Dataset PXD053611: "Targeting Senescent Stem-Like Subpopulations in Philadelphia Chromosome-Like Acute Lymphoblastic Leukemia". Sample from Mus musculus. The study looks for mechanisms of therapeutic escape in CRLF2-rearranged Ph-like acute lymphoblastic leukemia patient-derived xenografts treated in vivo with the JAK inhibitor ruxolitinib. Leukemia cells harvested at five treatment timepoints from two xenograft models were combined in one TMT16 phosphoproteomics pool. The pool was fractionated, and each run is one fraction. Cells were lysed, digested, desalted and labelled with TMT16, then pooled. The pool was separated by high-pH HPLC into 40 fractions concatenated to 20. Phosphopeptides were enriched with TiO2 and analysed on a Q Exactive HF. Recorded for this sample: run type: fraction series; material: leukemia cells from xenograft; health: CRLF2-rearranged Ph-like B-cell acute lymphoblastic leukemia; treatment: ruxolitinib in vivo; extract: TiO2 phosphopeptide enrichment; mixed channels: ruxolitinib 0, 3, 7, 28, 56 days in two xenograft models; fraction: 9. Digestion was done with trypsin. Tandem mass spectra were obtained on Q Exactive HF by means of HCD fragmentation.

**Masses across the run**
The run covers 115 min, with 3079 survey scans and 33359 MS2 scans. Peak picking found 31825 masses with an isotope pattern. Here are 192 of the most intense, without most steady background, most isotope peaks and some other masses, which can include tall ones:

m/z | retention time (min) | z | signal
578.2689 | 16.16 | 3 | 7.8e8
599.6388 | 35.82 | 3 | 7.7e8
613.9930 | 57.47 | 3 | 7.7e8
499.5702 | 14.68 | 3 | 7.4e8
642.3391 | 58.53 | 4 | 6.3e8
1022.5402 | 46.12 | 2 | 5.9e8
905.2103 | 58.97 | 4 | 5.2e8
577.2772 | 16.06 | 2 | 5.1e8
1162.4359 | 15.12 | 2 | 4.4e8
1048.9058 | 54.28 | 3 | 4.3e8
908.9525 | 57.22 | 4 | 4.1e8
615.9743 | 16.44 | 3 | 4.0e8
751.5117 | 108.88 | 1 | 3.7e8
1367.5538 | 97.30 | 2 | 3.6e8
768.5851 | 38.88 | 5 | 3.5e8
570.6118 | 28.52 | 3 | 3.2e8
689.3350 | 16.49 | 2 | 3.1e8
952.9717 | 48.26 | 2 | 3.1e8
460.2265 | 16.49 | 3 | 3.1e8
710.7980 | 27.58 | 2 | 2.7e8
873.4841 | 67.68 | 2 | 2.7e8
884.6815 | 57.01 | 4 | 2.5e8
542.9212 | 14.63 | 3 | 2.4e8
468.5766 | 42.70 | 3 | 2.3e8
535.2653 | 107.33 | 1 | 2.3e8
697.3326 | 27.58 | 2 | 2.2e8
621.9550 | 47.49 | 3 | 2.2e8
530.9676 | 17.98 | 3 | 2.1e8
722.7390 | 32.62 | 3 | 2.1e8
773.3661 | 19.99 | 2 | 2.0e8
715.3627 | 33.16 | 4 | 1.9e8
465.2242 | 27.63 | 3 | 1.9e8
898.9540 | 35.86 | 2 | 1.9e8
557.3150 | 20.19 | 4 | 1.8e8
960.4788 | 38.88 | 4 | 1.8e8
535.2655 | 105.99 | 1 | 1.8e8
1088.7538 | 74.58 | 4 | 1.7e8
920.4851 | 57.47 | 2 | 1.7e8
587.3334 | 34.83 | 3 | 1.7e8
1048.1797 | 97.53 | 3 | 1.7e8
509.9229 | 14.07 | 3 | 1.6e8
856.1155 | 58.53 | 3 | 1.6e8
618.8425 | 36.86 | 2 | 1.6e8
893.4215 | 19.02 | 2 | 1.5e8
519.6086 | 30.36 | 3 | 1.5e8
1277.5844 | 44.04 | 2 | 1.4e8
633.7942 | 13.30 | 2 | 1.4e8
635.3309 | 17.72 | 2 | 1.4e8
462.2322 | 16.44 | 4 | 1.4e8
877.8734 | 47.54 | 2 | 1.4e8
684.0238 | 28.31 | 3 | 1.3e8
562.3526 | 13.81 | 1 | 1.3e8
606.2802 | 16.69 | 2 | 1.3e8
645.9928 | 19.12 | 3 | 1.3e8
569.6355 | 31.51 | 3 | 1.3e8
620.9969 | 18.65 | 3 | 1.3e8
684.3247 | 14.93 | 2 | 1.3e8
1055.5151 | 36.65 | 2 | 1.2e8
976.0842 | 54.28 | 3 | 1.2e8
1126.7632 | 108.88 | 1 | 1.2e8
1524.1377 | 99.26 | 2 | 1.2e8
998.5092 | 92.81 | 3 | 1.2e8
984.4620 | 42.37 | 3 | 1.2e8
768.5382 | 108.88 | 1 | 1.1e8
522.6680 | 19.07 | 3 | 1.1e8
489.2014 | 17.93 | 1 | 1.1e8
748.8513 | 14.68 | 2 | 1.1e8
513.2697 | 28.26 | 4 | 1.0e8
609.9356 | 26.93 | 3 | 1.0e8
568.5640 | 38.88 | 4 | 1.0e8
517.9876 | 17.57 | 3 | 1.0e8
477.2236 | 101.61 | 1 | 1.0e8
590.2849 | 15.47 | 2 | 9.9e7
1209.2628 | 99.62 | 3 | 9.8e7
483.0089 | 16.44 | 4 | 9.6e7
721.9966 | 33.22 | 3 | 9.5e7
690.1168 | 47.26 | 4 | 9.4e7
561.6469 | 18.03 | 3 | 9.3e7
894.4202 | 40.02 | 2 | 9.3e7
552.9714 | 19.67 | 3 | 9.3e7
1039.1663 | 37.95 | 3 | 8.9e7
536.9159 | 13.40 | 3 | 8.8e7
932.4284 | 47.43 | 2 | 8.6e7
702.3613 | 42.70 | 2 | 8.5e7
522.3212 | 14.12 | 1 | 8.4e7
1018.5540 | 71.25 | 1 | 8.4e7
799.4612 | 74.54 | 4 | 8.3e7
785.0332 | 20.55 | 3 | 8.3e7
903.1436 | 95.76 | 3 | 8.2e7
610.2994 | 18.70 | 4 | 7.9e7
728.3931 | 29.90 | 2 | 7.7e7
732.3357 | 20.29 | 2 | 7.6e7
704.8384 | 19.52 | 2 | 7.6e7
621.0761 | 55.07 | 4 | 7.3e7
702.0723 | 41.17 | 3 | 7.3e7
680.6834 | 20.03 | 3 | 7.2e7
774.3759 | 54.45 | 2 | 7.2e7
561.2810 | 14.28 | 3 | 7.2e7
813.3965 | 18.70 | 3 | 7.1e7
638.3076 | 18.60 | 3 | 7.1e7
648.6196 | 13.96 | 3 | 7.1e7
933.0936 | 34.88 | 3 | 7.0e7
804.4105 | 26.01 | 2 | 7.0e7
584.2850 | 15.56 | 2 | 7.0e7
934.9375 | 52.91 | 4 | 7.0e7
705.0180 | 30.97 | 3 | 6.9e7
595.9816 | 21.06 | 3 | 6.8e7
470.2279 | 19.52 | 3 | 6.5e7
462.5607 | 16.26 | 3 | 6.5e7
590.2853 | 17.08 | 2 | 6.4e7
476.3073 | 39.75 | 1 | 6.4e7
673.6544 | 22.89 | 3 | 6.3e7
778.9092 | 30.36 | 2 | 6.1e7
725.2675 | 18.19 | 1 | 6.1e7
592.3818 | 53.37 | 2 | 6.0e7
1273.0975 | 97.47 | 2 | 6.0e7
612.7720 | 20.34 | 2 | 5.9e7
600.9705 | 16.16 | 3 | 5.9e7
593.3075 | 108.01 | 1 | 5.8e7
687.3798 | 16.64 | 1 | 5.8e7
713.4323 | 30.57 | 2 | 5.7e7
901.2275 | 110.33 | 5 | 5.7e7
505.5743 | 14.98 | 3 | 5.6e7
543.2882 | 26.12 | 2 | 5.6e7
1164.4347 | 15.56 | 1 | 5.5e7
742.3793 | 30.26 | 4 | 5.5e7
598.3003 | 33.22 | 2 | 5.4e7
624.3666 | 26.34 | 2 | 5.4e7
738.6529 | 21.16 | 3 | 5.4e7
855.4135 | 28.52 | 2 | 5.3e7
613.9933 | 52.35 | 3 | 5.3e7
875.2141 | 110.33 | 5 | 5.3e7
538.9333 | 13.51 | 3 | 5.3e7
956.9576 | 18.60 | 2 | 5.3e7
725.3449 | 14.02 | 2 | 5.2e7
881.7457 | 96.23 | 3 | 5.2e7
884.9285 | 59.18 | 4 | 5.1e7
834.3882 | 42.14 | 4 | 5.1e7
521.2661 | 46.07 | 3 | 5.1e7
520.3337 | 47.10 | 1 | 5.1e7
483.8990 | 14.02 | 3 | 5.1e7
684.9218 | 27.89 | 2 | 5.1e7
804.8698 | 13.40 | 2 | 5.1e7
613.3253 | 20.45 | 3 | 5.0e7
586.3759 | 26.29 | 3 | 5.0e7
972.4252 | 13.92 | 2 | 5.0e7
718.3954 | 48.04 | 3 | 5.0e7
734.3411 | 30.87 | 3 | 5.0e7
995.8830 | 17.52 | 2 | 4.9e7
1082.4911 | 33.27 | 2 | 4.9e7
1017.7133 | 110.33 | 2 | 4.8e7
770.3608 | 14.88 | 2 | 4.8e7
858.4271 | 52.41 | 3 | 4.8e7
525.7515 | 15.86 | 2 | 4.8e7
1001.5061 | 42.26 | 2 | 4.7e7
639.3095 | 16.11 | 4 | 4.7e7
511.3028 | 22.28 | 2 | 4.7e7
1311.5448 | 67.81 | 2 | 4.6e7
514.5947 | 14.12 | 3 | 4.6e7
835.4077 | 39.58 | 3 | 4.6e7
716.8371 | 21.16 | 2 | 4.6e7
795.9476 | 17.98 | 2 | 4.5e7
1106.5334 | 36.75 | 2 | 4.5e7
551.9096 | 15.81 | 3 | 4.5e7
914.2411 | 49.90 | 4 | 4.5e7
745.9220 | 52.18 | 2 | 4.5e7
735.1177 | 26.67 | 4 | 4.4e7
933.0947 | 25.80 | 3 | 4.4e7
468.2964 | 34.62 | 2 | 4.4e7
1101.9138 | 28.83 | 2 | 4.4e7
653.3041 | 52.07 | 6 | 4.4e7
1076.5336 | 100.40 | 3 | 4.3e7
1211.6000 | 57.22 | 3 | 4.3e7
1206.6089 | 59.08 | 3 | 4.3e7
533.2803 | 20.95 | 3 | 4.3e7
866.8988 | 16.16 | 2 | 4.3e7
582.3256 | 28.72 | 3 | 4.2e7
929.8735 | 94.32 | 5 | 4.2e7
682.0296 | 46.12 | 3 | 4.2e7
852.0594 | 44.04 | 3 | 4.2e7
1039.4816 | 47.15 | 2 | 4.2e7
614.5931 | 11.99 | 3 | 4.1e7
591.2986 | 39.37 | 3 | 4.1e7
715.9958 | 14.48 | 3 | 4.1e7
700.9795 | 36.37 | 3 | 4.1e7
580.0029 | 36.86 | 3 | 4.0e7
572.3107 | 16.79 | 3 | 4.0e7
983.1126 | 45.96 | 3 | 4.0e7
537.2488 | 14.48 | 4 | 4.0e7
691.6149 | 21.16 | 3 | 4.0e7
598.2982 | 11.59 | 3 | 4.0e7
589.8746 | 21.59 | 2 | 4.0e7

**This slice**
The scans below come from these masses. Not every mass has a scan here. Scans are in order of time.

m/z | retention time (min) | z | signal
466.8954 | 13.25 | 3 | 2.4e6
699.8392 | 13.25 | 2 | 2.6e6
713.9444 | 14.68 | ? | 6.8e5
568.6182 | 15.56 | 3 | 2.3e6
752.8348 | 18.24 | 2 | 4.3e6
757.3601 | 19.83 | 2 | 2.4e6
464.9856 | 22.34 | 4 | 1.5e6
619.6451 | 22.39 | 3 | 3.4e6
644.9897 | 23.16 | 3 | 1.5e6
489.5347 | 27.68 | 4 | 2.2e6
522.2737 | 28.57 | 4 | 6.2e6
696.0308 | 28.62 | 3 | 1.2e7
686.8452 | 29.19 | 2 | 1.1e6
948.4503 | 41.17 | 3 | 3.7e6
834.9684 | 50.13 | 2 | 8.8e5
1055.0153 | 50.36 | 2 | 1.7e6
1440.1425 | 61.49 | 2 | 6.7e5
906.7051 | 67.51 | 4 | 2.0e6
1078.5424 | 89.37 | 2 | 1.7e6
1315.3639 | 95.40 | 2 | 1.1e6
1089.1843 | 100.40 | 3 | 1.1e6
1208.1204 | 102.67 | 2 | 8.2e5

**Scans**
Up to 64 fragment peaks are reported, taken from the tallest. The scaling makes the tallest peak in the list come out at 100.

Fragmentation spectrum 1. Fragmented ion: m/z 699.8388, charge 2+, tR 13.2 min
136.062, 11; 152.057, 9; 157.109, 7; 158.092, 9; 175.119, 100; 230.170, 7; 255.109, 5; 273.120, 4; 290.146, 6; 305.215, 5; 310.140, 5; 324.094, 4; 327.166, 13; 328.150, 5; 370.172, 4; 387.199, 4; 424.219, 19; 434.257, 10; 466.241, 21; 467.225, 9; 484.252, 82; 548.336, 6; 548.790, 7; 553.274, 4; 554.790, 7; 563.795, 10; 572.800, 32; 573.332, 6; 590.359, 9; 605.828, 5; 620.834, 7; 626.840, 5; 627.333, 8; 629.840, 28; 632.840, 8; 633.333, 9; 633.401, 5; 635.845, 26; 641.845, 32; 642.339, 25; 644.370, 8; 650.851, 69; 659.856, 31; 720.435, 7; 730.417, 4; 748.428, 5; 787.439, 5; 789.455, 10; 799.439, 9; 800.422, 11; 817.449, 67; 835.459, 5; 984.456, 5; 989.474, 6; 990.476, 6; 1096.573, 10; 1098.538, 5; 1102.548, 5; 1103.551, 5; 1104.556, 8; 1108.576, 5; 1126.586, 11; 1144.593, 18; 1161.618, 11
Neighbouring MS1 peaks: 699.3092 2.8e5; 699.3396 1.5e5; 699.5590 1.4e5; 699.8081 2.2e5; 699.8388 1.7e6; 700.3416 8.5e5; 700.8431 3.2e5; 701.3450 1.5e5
Explained peaks: 157.109 = y(1)-H2O | 158.092 = y(1)-NH3 | 175.119 = y(1) | 273.120 = y(2)-NH3 | 290.146 = y(2) | 305.215 = cleaved tag | 310.140 = internal-PPD | 370.172 = y(3)-NH3 | 387.199 = y(3) | 434.257 = b(1) | 466.241 = y(4)-H2O | 467.225 = y(4)-NH3 | 484.252 = y(4) | 553.274 = y(5)-H3PO4 | 563.795 = b(8)-H3PO4(2+) | 573.332 = b(2)-NH3 | 590.359 = b(2) | 633.401 = a(3) | 644.370 = b(3)-NH3 | 650.851 = prec-H3PO4(2+) | 720.435 = a(4) | 730.417 = b(4)-H2O | 748.428 = b(4) | 817.449 = b(5)-H3PO4 | 1126.586 = b(8)-H3PO4
Top candidate: (tmtpro)-ERASS(ph)PPDR [confident]

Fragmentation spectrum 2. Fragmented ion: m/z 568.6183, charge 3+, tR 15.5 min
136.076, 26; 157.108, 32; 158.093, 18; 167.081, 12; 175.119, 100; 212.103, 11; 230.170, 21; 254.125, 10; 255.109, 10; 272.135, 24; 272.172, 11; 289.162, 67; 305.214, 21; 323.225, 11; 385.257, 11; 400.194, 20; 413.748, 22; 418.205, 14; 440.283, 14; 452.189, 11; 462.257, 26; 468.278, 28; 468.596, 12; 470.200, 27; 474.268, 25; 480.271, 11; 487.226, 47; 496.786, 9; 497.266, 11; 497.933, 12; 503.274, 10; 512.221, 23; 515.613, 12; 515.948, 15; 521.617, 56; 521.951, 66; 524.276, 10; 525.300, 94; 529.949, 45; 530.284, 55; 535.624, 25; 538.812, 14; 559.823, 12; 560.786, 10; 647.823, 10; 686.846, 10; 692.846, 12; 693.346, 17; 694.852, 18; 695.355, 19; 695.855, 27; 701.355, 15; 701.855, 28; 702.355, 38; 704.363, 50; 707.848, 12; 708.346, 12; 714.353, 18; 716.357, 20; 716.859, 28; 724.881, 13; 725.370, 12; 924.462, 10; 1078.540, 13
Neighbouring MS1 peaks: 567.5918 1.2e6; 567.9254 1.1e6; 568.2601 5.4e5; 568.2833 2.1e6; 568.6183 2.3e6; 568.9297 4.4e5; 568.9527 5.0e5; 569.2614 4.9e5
Explained peaks: 136.076 = immonium Y | 157.108 = y(1)-H2O | 158.093 = y(1)-NH3 | 175.119 = y(1) | 272.135 = y(2)-NH3 | 289.162 = y(2) | 305.214 = cleaved tag | 400.194 = y(3)-H2O | 418.205 = y(3) | 440.283 = a(1) | 468.278 = b(1) | 487.226 = y(4)-H3PO4 | 525.300 = b(2) | 535.624 = prec-H3PO4(3+) | 559.823 = b(7)(2+) | 707.848 = b(9)(2+) | 708.346 = b(9)(2+) iso1
Top candidate: (tmtpro)-YGPPSRRS(ph)ENR via the M+1 peak [fairly confident]; alternatively (tmtpro)-YGPPS(ph)RRSENR via the M+1 peak [doubtful]
The site of the modification is ambiguous.

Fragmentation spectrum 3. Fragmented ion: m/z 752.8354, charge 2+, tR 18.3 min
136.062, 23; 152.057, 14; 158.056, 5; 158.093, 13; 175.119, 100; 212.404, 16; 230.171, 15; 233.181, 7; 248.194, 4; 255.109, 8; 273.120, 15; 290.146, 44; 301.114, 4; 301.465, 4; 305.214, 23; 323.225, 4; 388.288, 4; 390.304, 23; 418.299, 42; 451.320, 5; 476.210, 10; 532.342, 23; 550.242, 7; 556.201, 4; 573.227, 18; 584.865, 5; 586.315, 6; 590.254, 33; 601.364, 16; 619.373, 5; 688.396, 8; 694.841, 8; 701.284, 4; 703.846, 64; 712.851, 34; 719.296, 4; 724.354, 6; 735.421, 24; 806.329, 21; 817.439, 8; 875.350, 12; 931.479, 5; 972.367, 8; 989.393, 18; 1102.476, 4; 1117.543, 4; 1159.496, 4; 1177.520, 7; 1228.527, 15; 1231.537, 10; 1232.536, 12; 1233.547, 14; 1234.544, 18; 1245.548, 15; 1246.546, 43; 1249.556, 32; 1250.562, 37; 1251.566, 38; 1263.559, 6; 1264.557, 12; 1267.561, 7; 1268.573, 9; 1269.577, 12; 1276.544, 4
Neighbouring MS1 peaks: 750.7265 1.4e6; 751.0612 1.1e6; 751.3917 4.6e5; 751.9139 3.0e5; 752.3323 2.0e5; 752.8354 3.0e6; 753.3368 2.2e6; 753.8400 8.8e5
Explained peaks: 158.093 = y(1)-NH3 | 175.119 = y(1) | 273.120 = y(2)-NH3 | 290.146 = y(2) | 301.114 = internal-ENG | 305.214 = cleaved tag | 390.304 = a(1) | 418.299 = b(1) | 476.210 = y(4) | 532.342 = b(2) | 573.227 = y(5)-NH3 | 590.254 = y(5) | 601.364 = b(3)-H3PO4 | 688.396 = b(4)-H3PO4 | 701.284 = y(6)-H2O | 703.846 = prec-H3PO4(2+) | 719.296 = y(6) | 806.329 = y(7) | 817.439 = b(5)-H3PO4 | 875.350 = y(8)-H3PO4 | 931.479 = b(6)-H3PO4 | 989.393 = y(9)-H3PO4 | 1117.543 = b(8)-H3PO4
Top candidate: (tmtpro)-LNS(ph)SENGEDR [leaning]; alternatively (tmtpro)-LNSS(ph)ENGEDR [doubtful]
The site of the modification is ambiguous.

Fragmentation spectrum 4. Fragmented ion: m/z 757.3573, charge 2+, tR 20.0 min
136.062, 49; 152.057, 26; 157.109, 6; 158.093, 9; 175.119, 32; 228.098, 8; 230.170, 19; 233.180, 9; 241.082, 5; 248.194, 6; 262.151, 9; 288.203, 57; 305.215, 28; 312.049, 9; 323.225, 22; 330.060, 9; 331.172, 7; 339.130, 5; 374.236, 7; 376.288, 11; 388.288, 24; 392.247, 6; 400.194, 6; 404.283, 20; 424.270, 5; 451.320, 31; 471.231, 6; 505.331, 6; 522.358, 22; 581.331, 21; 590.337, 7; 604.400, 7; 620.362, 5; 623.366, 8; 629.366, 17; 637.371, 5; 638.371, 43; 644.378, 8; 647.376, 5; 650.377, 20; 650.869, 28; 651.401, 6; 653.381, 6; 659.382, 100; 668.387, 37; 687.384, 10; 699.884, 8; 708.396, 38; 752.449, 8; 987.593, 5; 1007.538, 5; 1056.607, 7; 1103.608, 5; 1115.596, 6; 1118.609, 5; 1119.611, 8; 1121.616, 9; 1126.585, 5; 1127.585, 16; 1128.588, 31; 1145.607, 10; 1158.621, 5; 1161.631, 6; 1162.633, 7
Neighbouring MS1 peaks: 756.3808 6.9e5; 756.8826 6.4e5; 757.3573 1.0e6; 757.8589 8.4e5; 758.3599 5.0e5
Explained peaks: 157.109 = y(1)-H2O | 158.093 = y(1)-NH3 | 175.119 = y(1) | 262.151 = y(2) | 305.215 = cleaved tag | 331.172 = y(3)-H3PO4 | 376.288 = a(1) | 404.283 = b(1) | 424.270 = b(5)(2+) | 505.331 = b(2) | 604.400 = b(3) | 987.593 = b(7)-H3PO4
Top candidate: (tmtpro)-VTVSRAS(ph)S(ph)SR [leaning]; alternatively (tmtpro)-VTVSRAS(ph)SS(ph)R [doubtful]; alternatively (tmtpro)-VTVS(ph)RASS(ph)SR [doubtful]
The site of the modification is ambiguous.

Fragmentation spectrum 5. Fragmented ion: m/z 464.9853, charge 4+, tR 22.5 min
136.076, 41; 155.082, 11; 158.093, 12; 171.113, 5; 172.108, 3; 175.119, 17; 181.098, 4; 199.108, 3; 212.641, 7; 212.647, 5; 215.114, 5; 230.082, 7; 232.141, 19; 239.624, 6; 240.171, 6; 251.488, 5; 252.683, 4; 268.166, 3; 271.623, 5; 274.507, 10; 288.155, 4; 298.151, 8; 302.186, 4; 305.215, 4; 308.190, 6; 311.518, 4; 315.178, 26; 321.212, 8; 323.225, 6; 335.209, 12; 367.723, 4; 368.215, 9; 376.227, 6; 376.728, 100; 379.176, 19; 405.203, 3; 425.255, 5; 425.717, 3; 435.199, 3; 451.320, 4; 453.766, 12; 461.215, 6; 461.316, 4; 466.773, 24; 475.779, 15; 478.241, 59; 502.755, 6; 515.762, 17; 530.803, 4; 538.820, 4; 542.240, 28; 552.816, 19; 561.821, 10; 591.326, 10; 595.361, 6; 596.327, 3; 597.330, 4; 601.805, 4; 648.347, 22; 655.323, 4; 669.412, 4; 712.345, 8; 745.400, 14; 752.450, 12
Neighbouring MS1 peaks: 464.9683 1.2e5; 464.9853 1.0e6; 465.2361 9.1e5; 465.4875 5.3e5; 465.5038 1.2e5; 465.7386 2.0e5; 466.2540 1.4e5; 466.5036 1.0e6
Explained peaks: 136.076 = immonium Y | 155.082 = internal-PG | 158.093 = y(1)-NH3 | 171.113 = internal-GI | 175.119 = y(1) | 181.098 = internal-PT-H2O | 199.108 = internal-PT | 215.114 = y(2)-NH3 | 232.141 = y(2) | 239.624 = y(4)-CH4SO(2+) | 268.166 = internal-PGI | 271.623 = y(4)(2+) | 305.215 = cleaved tag | 315.178 = y(3)-CH4SO | 335.209 = b(3)(2+) | 376.728 = b(4)-H3PO4(2+) | 379.176 = y(3) | 405.203 = y(7)(2+) | 425.255 = b(5)-H3PO4(2+) | 425.717 = b(4)(2+) | 461.316 = b(1) | 475.779 = b(6)-H3PO4(2+) | 478.241 = y(4)-CH4SO | 515.762 = b(6)-H2O(2+) | 542.240 = y(4) | 552.816 = b(8)-H3PO4(2+) | 591.326 = y(5)-CH4SO | 601.805 = b(8)(2+) | 648.347 = y(6)-CH4SO | 655.323 = y(5) | 669.412 = b(3) | 712.345 = y(6) | 745.400 = y(7)-CH4SO | 752.450 = b(4)-H3PO4
Top candidate: (tmtpro)-RAHT(ph)PTPGIYM(ox)GR [confident]

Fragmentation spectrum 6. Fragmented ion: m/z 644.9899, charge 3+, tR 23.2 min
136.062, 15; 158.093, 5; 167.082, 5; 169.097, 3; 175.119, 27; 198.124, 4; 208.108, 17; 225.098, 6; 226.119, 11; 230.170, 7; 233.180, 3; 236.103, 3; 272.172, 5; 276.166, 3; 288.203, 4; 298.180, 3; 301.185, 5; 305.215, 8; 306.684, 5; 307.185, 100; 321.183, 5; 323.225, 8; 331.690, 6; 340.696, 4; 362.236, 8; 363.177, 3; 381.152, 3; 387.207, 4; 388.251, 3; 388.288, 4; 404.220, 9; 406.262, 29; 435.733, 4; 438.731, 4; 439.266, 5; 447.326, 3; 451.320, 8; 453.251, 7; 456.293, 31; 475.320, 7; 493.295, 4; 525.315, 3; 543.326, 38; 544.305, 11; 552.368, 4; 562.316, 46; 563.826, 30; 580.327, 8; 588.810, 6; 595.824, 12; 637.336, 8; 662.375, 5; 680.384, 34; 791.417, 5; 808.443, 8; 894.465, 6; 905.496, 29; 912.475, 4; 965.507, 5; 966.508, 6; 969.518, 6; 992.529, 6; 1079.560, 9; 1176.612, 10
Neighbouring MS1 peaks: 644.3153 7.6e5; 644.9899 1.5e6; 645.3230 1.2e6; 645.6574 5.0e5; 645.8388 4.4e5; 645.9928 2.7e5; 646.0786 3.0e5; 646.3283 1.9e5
Explained peaks: 158.093 = y(1)-NH3 | 169.097 = internal-PA | 175.119 = y(1) | 198.124 = internal-PQ-CO | 225.098 = internal-HS | 226.119 = internal-PQ | 288.203 = y(2) | 305.215 = cleaved tag | 331.690 = y(6)-H2O(2+) | 340.696 = y(6)(2+) | 363.177 = internal-PQH | 406.262 = b(1) | 439.266 = y(4)-NH3 | 453.251 = y(8)(2+) | 456.293 = y(4) | 493.295 = b(2) | 525.315 = y(5)-H2O | 543.326 = y(5) | 562.316 = b(3)-H3PO4 | 588.810 = y(11)(2+) | 637.336 = y(12)(2+) | 662.375 = y(6)-H2O | 680.384 = y(6) | 791.417 = y(7)-NH3 | 808.443 = y(7) | 905.496 = y(8) | 992.529 = y(9) | 1079.560 = y(10) | 1176.612 = y(11)
Top candidate: (tmtpro)-TSS(ph)PPSSPQHSPALR [confident]

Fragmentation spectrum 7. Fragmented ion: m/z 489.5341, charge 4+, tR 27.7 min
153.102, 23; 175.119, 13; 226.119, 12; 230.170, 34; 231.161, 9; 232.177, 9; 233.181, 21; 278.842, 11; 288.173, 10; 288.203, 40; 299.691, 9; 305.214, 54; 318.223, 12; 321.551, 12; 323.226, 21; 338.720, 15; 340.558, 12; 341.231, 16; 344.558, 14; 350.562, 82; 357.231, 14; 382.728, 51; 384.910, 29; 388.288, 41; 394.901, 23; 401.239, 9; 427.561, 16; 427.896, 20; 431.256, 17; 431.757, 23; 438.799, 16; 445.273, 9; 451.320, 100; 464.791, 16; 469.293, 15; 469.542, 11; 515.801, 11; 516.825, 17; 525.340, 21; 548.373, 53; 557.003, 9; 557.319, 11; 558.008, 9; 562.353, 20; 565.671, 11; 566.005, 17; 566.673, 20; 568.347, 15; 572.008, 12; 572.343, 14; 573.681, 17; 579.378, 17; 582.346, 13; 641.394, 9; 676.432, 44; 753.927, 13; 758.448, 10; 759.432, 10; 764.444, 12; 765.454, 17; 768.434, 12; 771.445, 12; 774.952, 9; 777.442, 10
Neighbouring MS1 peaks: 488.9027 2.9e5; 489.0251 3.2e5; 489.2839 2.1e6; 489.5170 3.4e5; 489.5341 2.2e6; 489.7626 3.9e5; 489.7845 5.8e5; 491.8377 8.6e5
Explained peaks: 231.161 = b(1)(2+) | 305.214 = cleaved tag | 338.720 = y(3)(2+) | 438.799 = b(2)-NH3(2+) | 451.320 = y(1) | 464.791 = prec-H3PO4(4+) | 525.340 = b(4)-H3PO4(2+) | 562.353 = y(2)-NH3 | 579.378 = y(2) | 676.432 = y(3)
Top candidate: (tmtpro)-RK(tmtpro)SS(ph)MPQK(tmtpro) via the M+1 peak [tentative]; alternatively (tmtpro)-RK(tmtpro)S(ph)SMPQK(tmtpro) via the M+1 peak [doubtful]
The site of the modification is ambiguous.

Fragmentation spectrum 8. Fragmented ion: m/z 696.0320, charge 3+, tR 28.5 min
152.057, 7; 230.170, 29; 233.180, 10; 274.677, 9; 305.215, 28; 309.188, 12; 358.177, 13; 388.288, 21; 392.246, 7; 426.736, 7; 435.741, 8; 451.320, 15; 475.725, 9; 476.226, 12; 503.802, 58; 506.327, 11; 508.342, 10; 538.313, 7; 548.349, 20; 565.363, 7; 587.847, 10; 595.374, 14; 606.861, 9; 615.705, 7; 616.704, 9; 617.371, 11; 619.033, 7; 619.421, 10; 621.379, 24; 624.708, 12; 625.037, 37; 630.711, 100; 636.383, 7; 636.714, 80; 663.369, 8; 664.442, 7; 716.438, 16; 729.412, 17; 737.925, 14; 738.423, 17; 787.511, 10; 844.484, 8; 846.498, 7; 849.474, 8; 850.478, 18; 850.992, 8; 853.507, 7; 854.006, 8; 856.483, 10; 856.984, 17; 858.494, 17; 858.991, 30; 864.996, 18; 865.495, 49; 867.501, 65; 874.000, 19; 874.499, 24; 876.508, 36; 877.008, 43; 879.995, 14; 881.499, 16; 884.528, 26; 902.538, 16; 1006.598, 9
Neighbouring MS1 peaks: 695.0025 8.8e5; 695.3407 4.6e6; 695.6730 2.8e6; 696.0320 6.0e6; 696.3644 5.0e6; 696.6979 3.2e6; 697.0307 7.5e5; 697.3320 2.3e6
Explained peaks: 274.677 = b(2)(2+) | 305.215 = cleaved tag | 392.246 = b(1) | 451.320 = y(1) | 503.802 = y(7)(2+) | 508.342 = y(2) | 538.313 = y(8)-H3PO4(2+) | 548.349 = b(2) | 587.847 = y(9)-H3PO4(2+) | 595.374 = y(3) | 619.421 = a(3) | 663.369 = prec-H3PO4(3+) | 716.438 = b(4)-H3PO4 | 1006.598 = y(7)
Top candidate: (tmtpro)-SRVS(ph)VS(ph)PGRTSGK(tmtpro) [fairly confident]; alternatively (tmtpro)-SRVS(ph)VSPGRT(ph)SGK(tmtpro) [doubtful]
The site of the modification is ambiguous.

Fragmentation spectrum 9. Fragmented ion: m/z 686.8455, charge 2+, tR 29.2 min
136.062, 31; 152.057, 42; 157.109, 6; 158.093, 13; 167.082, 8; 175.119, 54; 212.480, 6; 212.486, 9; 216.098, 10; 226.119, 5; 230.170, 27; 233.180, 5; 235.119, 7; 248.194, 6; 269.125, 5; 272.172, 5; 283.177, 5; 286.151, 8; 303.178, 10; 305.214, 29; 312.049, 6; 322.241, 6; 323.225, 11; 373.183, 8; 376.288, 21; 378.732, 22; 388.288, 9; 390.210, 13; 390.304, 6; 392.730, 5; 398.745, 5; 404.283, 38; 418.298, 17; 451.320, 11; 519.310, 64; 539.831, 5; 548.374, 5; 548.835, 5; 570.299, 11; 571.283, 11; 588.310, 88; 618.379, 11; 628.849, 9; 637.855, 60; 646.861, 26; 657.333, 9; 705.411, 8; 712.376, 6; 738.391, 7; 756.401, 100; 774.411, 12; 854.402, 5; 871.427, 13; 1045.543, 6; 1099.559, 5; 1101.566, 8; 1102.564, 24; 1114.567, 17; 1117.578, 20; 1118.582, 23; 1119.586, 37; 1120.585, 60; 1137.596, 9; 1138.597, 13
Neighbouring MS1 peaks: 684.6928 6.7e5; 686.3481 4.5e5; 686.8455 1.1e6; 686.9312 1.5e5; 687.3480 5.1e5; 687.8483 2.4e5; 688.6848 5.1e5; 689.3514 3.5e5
Explained peaks: 157.109 = y(1)-H2O | 158.093 = y(1)-NH3 | 175.119 = y(1) | 216.098 = internal-SQ | 286.151 = y(2)-NH3 | 303.178 = y(2) | 305.214 = cleaved tag | 373.183 = y(3)-NH3 | 376.288 = a(1) | 390.210 = y(3) | 404.283 = b(1) | 519.310 = b(2) | 570.299 = y(5)-H2O | 571.283 = y(5)-NH3 | 588.310 = y(5) | 618.379 = b(3) | 637.855 = prec-H3PO4(2+) | 657.333 = y(6)-H3PO4 | 756.401 = y(7)-H3PO4 | 871.427 = y(8)-H3PO4
Top candidate: (tmtpro)-VDVS(ph)PTSQR [confident]

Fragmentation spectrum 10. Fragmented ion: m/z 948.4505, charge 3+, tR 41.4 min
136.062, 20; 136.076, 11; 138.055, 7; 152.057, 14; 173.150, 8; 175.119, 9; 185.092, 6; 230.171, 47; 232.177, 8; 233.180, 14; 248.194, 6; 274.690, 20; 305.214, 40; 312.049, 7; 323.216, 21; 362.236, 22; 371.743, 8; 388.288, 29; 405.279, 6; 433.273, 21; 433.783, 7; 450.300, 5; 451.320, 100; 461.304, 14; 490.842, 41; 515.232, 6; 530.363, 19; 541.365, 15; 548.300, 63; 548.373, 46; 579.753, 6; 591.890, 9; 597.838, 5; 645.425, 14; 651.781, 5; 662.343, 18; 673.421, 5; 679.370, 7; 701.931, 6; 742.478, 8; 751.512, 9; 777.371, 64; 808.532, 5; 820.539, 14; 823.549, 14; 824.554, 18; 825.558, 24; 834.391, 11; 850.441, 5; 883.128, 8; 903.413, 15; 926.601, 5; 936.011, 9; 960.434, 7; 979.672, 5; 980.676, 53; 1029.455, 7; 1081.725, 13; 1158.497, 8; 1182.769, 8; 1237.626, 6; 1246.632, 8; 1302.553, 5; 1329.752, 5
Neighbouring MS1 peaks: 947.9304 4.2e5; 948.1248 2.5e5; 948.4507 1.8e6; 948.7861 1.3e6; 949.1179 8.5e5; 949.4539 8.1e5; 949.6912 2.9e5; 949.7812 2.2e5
Explained peaks: 136.076 = immonium Y | 305.214 = cleaved tag | 362.236 = b(1) | 405.279 = a(2) | 433.273 = b(2) | 451.320 = y(1) | 490.842 = y(3)(2+) | 530.363 = internal-PK(tmtpro) | 541.365 = y(4)(2+) | 548.300 = b(3) | 591.890 = y(5)(2+) | 662.343 = b(4) | 673.421 = y(6)(2+) | 701.931 = y(7)(2+) | 777.371 = b(5) | 834.391 = b(6) | 903.413 = b(7)-H3PO4 | 960.434 = b(8)-H3PO4 | 980.676 = y(3) | 1081.725 = y(4) | 1182.769 = y(5)
Top candidate: (tmtpro)-GADNDGS(ph)GS(ph)ESGYTTPK(tmtpro)K(tmtpro) [tentative]; alternatively (tmtpro)-GADNDGS(ph)GSES(ph)GYTTPK(tmtpro)K(tmtpro) [doubtful]; alternatively (tmtpro)-GADNDGSGS(ph)ES(ph)GYTTPK(tmtpro)K(tmtpro) [doubtful]
The site of the modification is ambiguous.

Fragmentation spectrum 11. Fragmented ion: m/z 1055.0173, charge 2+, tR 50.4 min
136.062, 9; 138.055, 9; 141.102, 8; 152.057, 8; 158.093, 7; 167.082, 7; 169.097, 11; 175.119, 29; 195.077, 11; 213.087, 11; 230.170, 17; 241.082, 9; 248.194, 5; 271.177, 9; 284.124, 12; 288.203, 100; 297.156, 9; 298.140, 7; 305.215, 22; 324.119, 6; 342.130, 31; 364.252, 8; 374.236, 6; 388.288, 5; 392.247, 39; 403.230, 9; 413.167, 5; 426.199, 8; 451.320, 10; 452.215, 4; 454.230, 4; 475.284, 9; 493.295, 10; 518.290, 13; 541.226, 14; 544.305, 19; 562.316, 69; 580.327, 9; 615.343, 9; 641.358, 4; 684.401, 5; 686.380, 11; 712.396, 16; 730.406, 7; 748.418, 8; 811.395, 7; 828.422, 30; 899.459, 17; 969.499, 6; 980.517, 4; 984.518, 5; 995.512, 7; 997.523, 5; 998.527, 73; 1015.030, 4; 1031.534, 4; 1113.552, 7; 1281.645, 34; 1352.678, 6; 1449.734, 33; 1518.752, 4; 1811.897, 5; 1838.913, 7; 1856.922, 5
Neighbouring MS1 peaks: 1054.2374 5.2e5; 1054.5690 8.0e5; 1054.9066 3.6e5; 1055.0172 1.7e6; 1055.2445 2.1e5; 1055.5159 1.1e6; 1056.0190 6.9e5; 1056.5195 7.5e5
Explained peaks: 141.102 = internal-PA-CO | 158.093 = y(1)-NH3 | 169.097 = internal-PA | 175.119 = y(1) | 271.177 = y(2)-NH3 | 284.124 = internal-PAD | 288.203 = y(2) | 297.156 = internal-PAQ | 305.215 = cleaved tag | 364.252 = a(1) | 392.247 = b(1) | 403.230 = y(3) | 426.199 = internal-PAQE | 452.215 = internal-PAPAD | 454.230 = internal-PADVA | 475.284 = b(2)-H2O | 493.295 = b(2) | 541.226 = internal-PAQED | 562.316 = b(3)-H3PO4 | 730.406 = b(5)-H3PO4 | 811.395 = y(7)-NH3 | 828.422 = y(7) | 899.459 = y(8) | 980.517 = y(9)-H2O | 998.527 = y(9) | 1113.552 = y(10) | 1281.645 = y(12) | 1352.678 = y(13) | 1449.734 = y(14) | 1518.752 = y(15)-H3PO4
Top candidate: (tmtpro)-STS(ph)PAPADVAPAQEDLR [confident]

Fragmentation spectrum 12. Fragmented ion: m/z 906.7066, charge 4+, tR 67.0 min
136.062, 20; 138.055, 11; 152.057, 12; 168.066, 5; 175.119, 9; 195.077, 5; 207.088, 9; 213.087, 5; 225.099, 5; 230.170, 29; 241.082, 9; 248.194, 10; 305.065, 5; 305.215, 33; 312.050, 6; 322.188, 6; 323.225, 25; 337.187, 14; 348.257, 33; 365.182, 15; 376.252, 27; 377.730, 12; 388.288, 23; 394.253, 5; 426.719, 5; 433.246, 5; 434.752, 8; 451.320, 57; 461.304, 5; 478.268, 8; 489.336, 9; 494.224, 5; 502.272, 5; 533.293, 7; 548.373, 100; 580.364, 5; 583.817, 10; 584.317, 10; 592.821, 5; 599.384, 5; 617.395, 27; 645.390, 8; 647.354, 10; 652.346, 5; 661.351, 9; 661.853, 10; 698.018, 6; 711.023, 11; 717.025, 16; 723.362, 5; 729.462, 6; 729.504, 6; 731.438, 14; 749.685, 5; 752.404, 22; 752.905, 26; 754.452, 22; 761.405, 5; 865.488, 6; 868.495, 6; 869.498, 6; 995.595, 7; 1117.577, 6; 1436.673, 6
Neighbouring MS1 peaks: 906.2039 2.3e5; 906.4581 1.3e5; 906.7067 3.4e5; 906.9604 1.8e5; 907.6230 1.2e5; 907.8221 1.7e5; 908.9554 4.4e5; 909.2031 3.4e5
Explained peaks: 207.088 = internal-HS-H2O | 225.099 = internal-HS | 305.065 = internal-HS[+79.9663] | 305.215 = cleaved tag | 348.257 = a(1) | 376.252 = b(1) | 377.730 = y(4)-H3PO4(2+) | 426.719 = y(4)(2+) | 434.752 = b(5)(2+) | 451.320 = y(1) | 478.268 = b(6)(2+) | 489.336 = b(2) | 533.293 = b(7)-H2O(2+) | 548.373 = y(2) | 583.817 = b(8)-H2O(2+) | 584.317 = b(8)-H2O(2+) iso1 | 592.821 = b(8)(2+) | 599.384 = b(3)-H2O | 617.395 = b(3) | 652.346 = b(9)-H2O(2+) | 661.351 = b(9)(2+) | 661.853 = b(9)(2+) iso1 | 731.438 = b(4) | 749.685 = b(17)(3+) | 752.404 = b(11)-H3PO4(2+) | 752.905 = b(11)-H3PO4(2+) iso1 | 754.452 = y(4)-H3PO4 | 868.495 = b(5) | 869.498 = b(5) iso1 | 995.595 = y(6)-H3PO4
Top candidate: [+304.2071]-AIQNHSQTHLS[+79.9663]PTTC[+58.0055]QGIAVLQHS[+79.9663]PK[+304.2071] via the M+1 peak [tentative]; alternatively [+304.2071]-AIQNHS[+79.9663]QTHLSPTTC[+58.0055]QGIAVLQHS[+79.9663]PK[+304.2071] via the M+1 peak [doubtful]; alternatively [+304.2071]-AIQNHSQT[+79.9663]HLSPTTC[+58.0055]QGIAVLQHS[+79.9663]PK[+304.2071] via the M+1 peak [doubtful]
The site of the modification is ambiguous.

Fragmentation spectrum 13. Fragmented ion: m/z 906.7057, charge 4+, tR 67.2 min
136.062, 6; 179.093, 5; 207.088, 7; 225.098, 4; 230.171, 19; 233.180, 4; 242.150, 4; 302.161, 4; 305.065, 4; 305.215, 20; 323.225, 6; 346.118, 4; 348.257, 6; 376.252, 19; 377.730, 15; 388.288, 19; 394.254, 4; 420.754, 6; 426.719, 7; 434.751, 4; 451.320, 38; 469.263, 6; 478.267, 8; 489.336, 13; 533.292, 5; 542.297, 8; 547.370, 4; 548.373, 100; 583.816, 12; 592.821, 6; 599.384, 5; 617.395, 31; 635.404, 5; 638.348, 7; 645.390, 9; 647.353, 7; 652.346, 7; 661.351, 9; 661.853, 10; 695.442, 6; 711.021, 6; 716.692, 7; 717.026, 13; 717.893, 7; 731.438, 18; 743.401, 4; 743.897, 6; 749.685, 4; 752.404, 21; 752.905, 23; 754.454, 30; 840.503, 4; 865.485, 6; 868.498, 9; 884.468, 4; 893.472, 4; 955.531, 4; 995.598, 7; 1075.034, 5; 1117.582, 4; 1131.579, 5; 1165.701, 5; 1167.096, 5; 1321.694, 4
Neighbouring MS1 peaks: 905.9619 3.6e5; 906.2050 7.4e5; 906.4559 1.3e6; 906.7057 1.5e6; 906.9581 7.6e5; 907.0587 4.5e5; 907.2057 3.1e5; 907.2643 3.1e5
Explained peaks: 207.088 = internal-HS-H2O | 225.098 = internal-HS | 242.150 = internal-IQ | 305.065 = internal-HS[+79.9663] | 305.215 = cleaved tag | 348.257 = a(1) | 376.252 = b(1) | 377.730 = y(4)-H3PO4(2+) | 426.719 = y(4)(2+) | 434.751 = b(5)(2+) | 451.320 = y(1) | 469.263 = b(6)-H2O(2+) | 478.267 = b(6)(2+) | 489.336 = b(2) | 533.292 = b(7)-H2O(2+) | 542.297 = b(7)(2+) | 548.373 = y(2) | 583.816 = b(8)-H2O(2+) | 592.821 = b(8)(2+) | 599.384 = b(3)-H2O | 617.395 = b(3) | 652.346 = b(9)-H2O(2+) | 661.351 = b(9)(2+) | 661.853 = b(9)(2+) iso1 | 717.893 = b(10)(2+) | 731.438 = b(4) | 749.685 = b(17)(3+) | 752.404 = b(11)-H3PO4(2+) | 752.905 = b(11)-H3PO4(2+) iso1 | 754.454 = y(4)-H3PO4 | 840.503 = a(5) | 868.498 = b(5) | 955.531 = b(6) | 995.598 = y(6)-H3PO4 | 1075.034 = b(17)-H3PO4(2+) | 1165.701 = y(8)-H3PO4 | 1167.096 = b(19)-H3PO4(2+) | 1321.694 = b(9)
Top candidate: [+304.2071]-AIQNHSQTHLS[+79.9663]PTTC[+58.0055]QGIAVLQHS[+79.9663]PK[+304.2071] via the M+1 peak [fairly confident]

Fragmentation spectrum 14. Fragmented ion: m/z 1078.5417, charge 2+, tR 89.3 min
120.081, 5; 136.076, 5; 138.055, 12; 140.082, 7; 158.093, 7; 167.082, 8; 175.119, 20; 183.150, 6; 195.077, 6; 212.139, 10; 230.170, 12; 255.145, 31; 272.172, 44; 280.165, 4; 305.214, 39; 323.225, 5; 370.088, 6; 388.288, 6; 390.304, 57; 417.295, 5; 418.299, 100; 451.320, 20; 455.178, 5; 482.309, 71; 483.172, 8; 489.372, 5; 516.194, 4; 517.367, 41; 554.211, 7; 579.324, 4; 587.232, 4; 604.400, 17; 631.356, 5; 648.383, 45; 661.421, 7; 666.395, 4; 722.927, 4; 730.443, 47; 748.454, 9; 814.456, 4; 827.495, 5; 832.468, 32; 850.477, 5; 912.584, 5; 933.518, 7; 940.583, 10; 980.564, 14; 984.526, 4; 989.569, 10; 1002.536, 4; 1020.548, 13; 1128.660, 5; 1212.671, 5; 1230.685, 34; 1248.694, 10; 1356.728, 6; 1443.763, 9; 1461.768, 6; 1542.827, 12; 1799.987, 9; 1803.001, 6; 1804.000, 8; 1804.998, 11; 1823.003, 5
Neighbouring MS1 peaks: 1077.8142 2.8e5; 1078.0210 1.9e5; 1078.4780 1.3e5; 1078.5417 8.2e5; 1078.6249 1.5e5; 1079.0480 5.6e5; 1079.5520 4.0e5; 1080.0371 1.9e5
Explained peaks: 158.093 = y(1)-NH3 | 175.119 = y(1) | 255.145 = y(2)-NH3 | 272.172 = y(2) | 305.214 = cleaved tag | 390.304 = a(1) | 418.299 = b(1) | 482.309 = y(4) | 489.372 = a(2) | 517.367 = b(2) | 604.400 = b(3) | 648.383 = y(6)-H2O | 661.421 = b(4) | 666.395 = y(6) | 730.443 = b(5)-H3PO4 | 827.495 = b(6)-H3PO4 | 832.468 = y(8)-H3PO4 | 933.518 = y(9)-H3PO4 | 940.583 = b(7)-H3PO4 | 1020.548 = b(7)-H2O | 1128.660 = b(9)-H3PO4 | 1230.685 = y(12)-H3PO4
Top candidate: (tmtpro)-IVSGS(ph)PISTPS(ph)PSPLPR [tentative]; alternatively (tmtpro)-IVSGS(ph)PISTPSPS(ph)PLPR [tentative]; alternatively (tmtpro)-IVSGS(ph)PIST(ph)PSPSPLPR [doubtful]
The site of the modification is ambiguous.

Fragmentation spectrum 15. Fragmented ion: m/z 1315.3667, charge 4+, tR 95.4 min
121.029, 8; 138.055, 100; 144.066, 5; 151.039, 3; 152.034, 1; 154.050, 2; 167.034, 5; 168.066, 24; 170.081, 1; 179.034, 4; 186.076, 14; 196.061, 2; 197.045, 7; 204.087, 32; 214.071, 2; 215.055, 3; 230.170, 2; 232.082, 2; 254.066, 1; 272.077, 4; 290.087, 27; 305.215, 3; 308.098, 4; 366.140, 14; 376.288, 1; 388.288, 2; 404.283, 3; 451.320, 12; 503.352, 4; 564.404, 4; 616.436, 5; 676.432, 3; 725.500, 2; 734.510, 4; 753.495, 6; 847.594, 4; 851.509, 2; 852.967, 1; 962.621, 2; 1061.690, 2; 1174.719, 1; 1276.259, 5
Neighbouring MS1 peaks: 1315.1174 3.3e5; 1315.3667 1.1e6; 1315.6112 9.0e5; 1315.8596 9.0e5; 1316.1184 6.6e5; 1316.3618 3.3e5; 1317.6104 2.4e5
Explained peaks: 138.055 = HexNAc fragment | 144.066 = HexNAc fragment | 168.066 = HexNAc-2H2O | 186.076 = HexNAc-H2O | 204.087 = HexNAc | 290.087 = NeuGc-H2O | 305.215 = cleaved tag | 308.098 = NeuGc | 366.140 = HexHexNAc | 376.288 = a(1) | 404.283 = b(1) | 451.320 = y(1) | 503.352 = b(2) | 564.404 = y(2) | 616.436 = b(3) | 725.500 = a(4) | 734.510 = y(4) | 753.495 = b(4) | 847.594 = y(5) | 962.621 = y(6) | 1061.690 = y(7) | 1174.719 = Y0(2+) | 1276.259 = Y1(2+)
Top candidate: (tmtpro)-VVLHPN(HexNAc5Hex6NeuGc3)HSVVDIGLIK(tmtpro) via the M+1 peak [fairly confident]

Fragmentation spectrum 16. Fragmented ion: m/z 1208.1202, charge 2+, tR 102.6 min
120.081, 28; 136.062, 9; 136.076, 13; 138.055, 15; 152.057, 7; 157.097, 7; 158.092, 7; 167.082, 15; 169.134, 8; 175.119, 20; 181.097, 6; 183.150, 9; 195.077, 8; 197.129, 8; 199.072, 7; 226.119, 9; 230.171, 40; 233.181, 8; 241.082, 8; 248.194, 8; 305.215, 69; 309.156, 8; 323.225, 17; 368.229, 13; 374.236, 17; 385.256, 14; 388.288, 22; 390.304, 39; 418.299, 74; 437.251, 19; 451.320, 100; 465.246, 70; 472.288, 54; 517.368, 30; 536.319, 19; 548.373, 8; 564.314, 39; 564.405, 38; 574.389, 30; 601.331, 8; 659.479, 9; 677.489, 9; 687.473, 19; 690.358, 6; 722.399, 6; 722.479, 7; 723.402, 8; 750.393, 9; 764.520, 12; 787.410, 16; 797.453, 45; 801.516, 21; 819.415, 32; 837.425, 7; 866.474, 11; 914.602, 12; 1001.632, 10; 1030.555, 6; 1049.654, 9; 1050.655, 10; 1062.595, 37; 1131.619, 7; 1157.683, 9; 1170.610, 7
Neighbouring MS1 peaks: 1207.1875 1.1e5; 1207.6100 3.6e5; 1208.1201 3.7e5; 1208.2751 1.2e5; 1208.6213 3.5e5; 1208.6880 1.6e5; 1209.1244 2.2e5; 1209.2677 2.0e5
Explained peaks: 158.092 = y(1)-NH3 | 175.119 = y(1) | 305.215 = cleaved tag | 368.229 = y(3)-NH3 | 385.256 = y(3) | 390.304 = a(1) | 418.299 = b(1) | 472.288 = y(4) | 517.368 = b(2) | 574.389 = b(3) | 601.331 = y(5) | 659.479 = a(4) | 687.473 = b(4) | 797.453 = y(7) | 801.516 = b(5) | 866.474 = y(8)-H3PO4 | 914.602 = b(6) | 1001.632 = b(7) | 1062.595 = y(10)-H3PO4 | 1157.683 = b(9)-H3PO4
Top candidate: (tmtpro)-LVGLNLSSS(ph)PVS(ph)PVESPLR [leaning]; alternatively (tmtpro)-LVGLNLSS(ph)SPVS(ph)PVESPLR [doubtful]
The site of the modification is ambiguous.

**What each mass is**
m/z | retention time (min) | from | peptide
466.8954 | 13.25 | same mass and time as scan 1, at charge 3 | (tmtpro)-ERASS(ph)PPDR
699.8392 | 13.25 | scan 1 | (tmtpro)-ERASS(ph)PPDR
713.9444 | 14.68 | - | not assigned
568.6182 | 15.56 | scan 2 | (tmtpro)-YGPPSRRS(ph)ENR via the M+1 peak (site uncertain)
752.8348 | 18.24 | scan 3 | (tmtpro)-LNS(ph)SENGEDR (site uncertain)
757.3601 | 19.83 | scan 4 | (tmtpro)-VTVSRAS(ph)S(ph)SR (site uncertain)
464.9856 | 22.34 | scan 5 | (tmtpro)-RAHT(ph)PTPGIYM(ox)GR
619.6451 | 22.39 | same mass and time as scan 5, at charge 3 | (tmtpro)-RAHT(ph)PTPGIYM(ox)GR
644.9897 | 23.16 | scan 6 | (tmtpro)-TSS(ph)PPSSPQHSPALR
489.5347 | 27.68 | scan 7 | (tmtpro)-RK(tmtpro)SS(ph)MPQK(tmtpro) via the M+1 peak (only a guess)
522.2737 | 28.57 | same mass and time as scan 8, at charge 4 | (tmtpro)-SRVS(ph)VS(ph)PGRTSGK(tmtpro) (site uncertain)
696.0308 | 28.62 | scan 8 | (tmtpro)-SRVS(ph)VS(ph)PGRTSGK(tmtpro) (site uncertain)
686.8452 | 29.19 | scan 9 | (tmtpro)-VDVS(ph)PTSQR
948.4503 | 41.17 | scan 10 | (tmtpro)-GADNDGS(ph)GS(ph)ESGYTTPK(tmtpro)K(tmtpro) (site uncertain)
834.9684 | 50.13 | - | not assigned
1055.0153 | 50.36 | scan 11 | (tmtpro)-STS(ph)PAPADVAPAQEDLR
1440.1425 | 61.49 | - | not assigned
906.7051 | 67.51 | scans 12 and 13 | [+304.2071]-AIQNHSQTHLS[+79.9663]PTTC[+58.0055]QGIAVLQHS[+79.9663]PK[+304.2071] via the M+1 peak
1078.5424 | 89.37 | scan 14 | (tmtpro)-IVSGS(ph)PISTPS(ph)PSPLPR (site uncertain)
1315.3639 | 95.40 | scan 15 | (tmtpro)-VVLHPN(HexNAc5Hex6NeuGc3)HSVVDIGLIK(tmtpro) via the M+1 peak
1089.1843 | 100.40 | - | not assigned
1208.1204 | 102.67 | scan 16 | (tmtpro)-LVGLNLSSS(ph)PVS(ph)PVESPLR (site uncertain)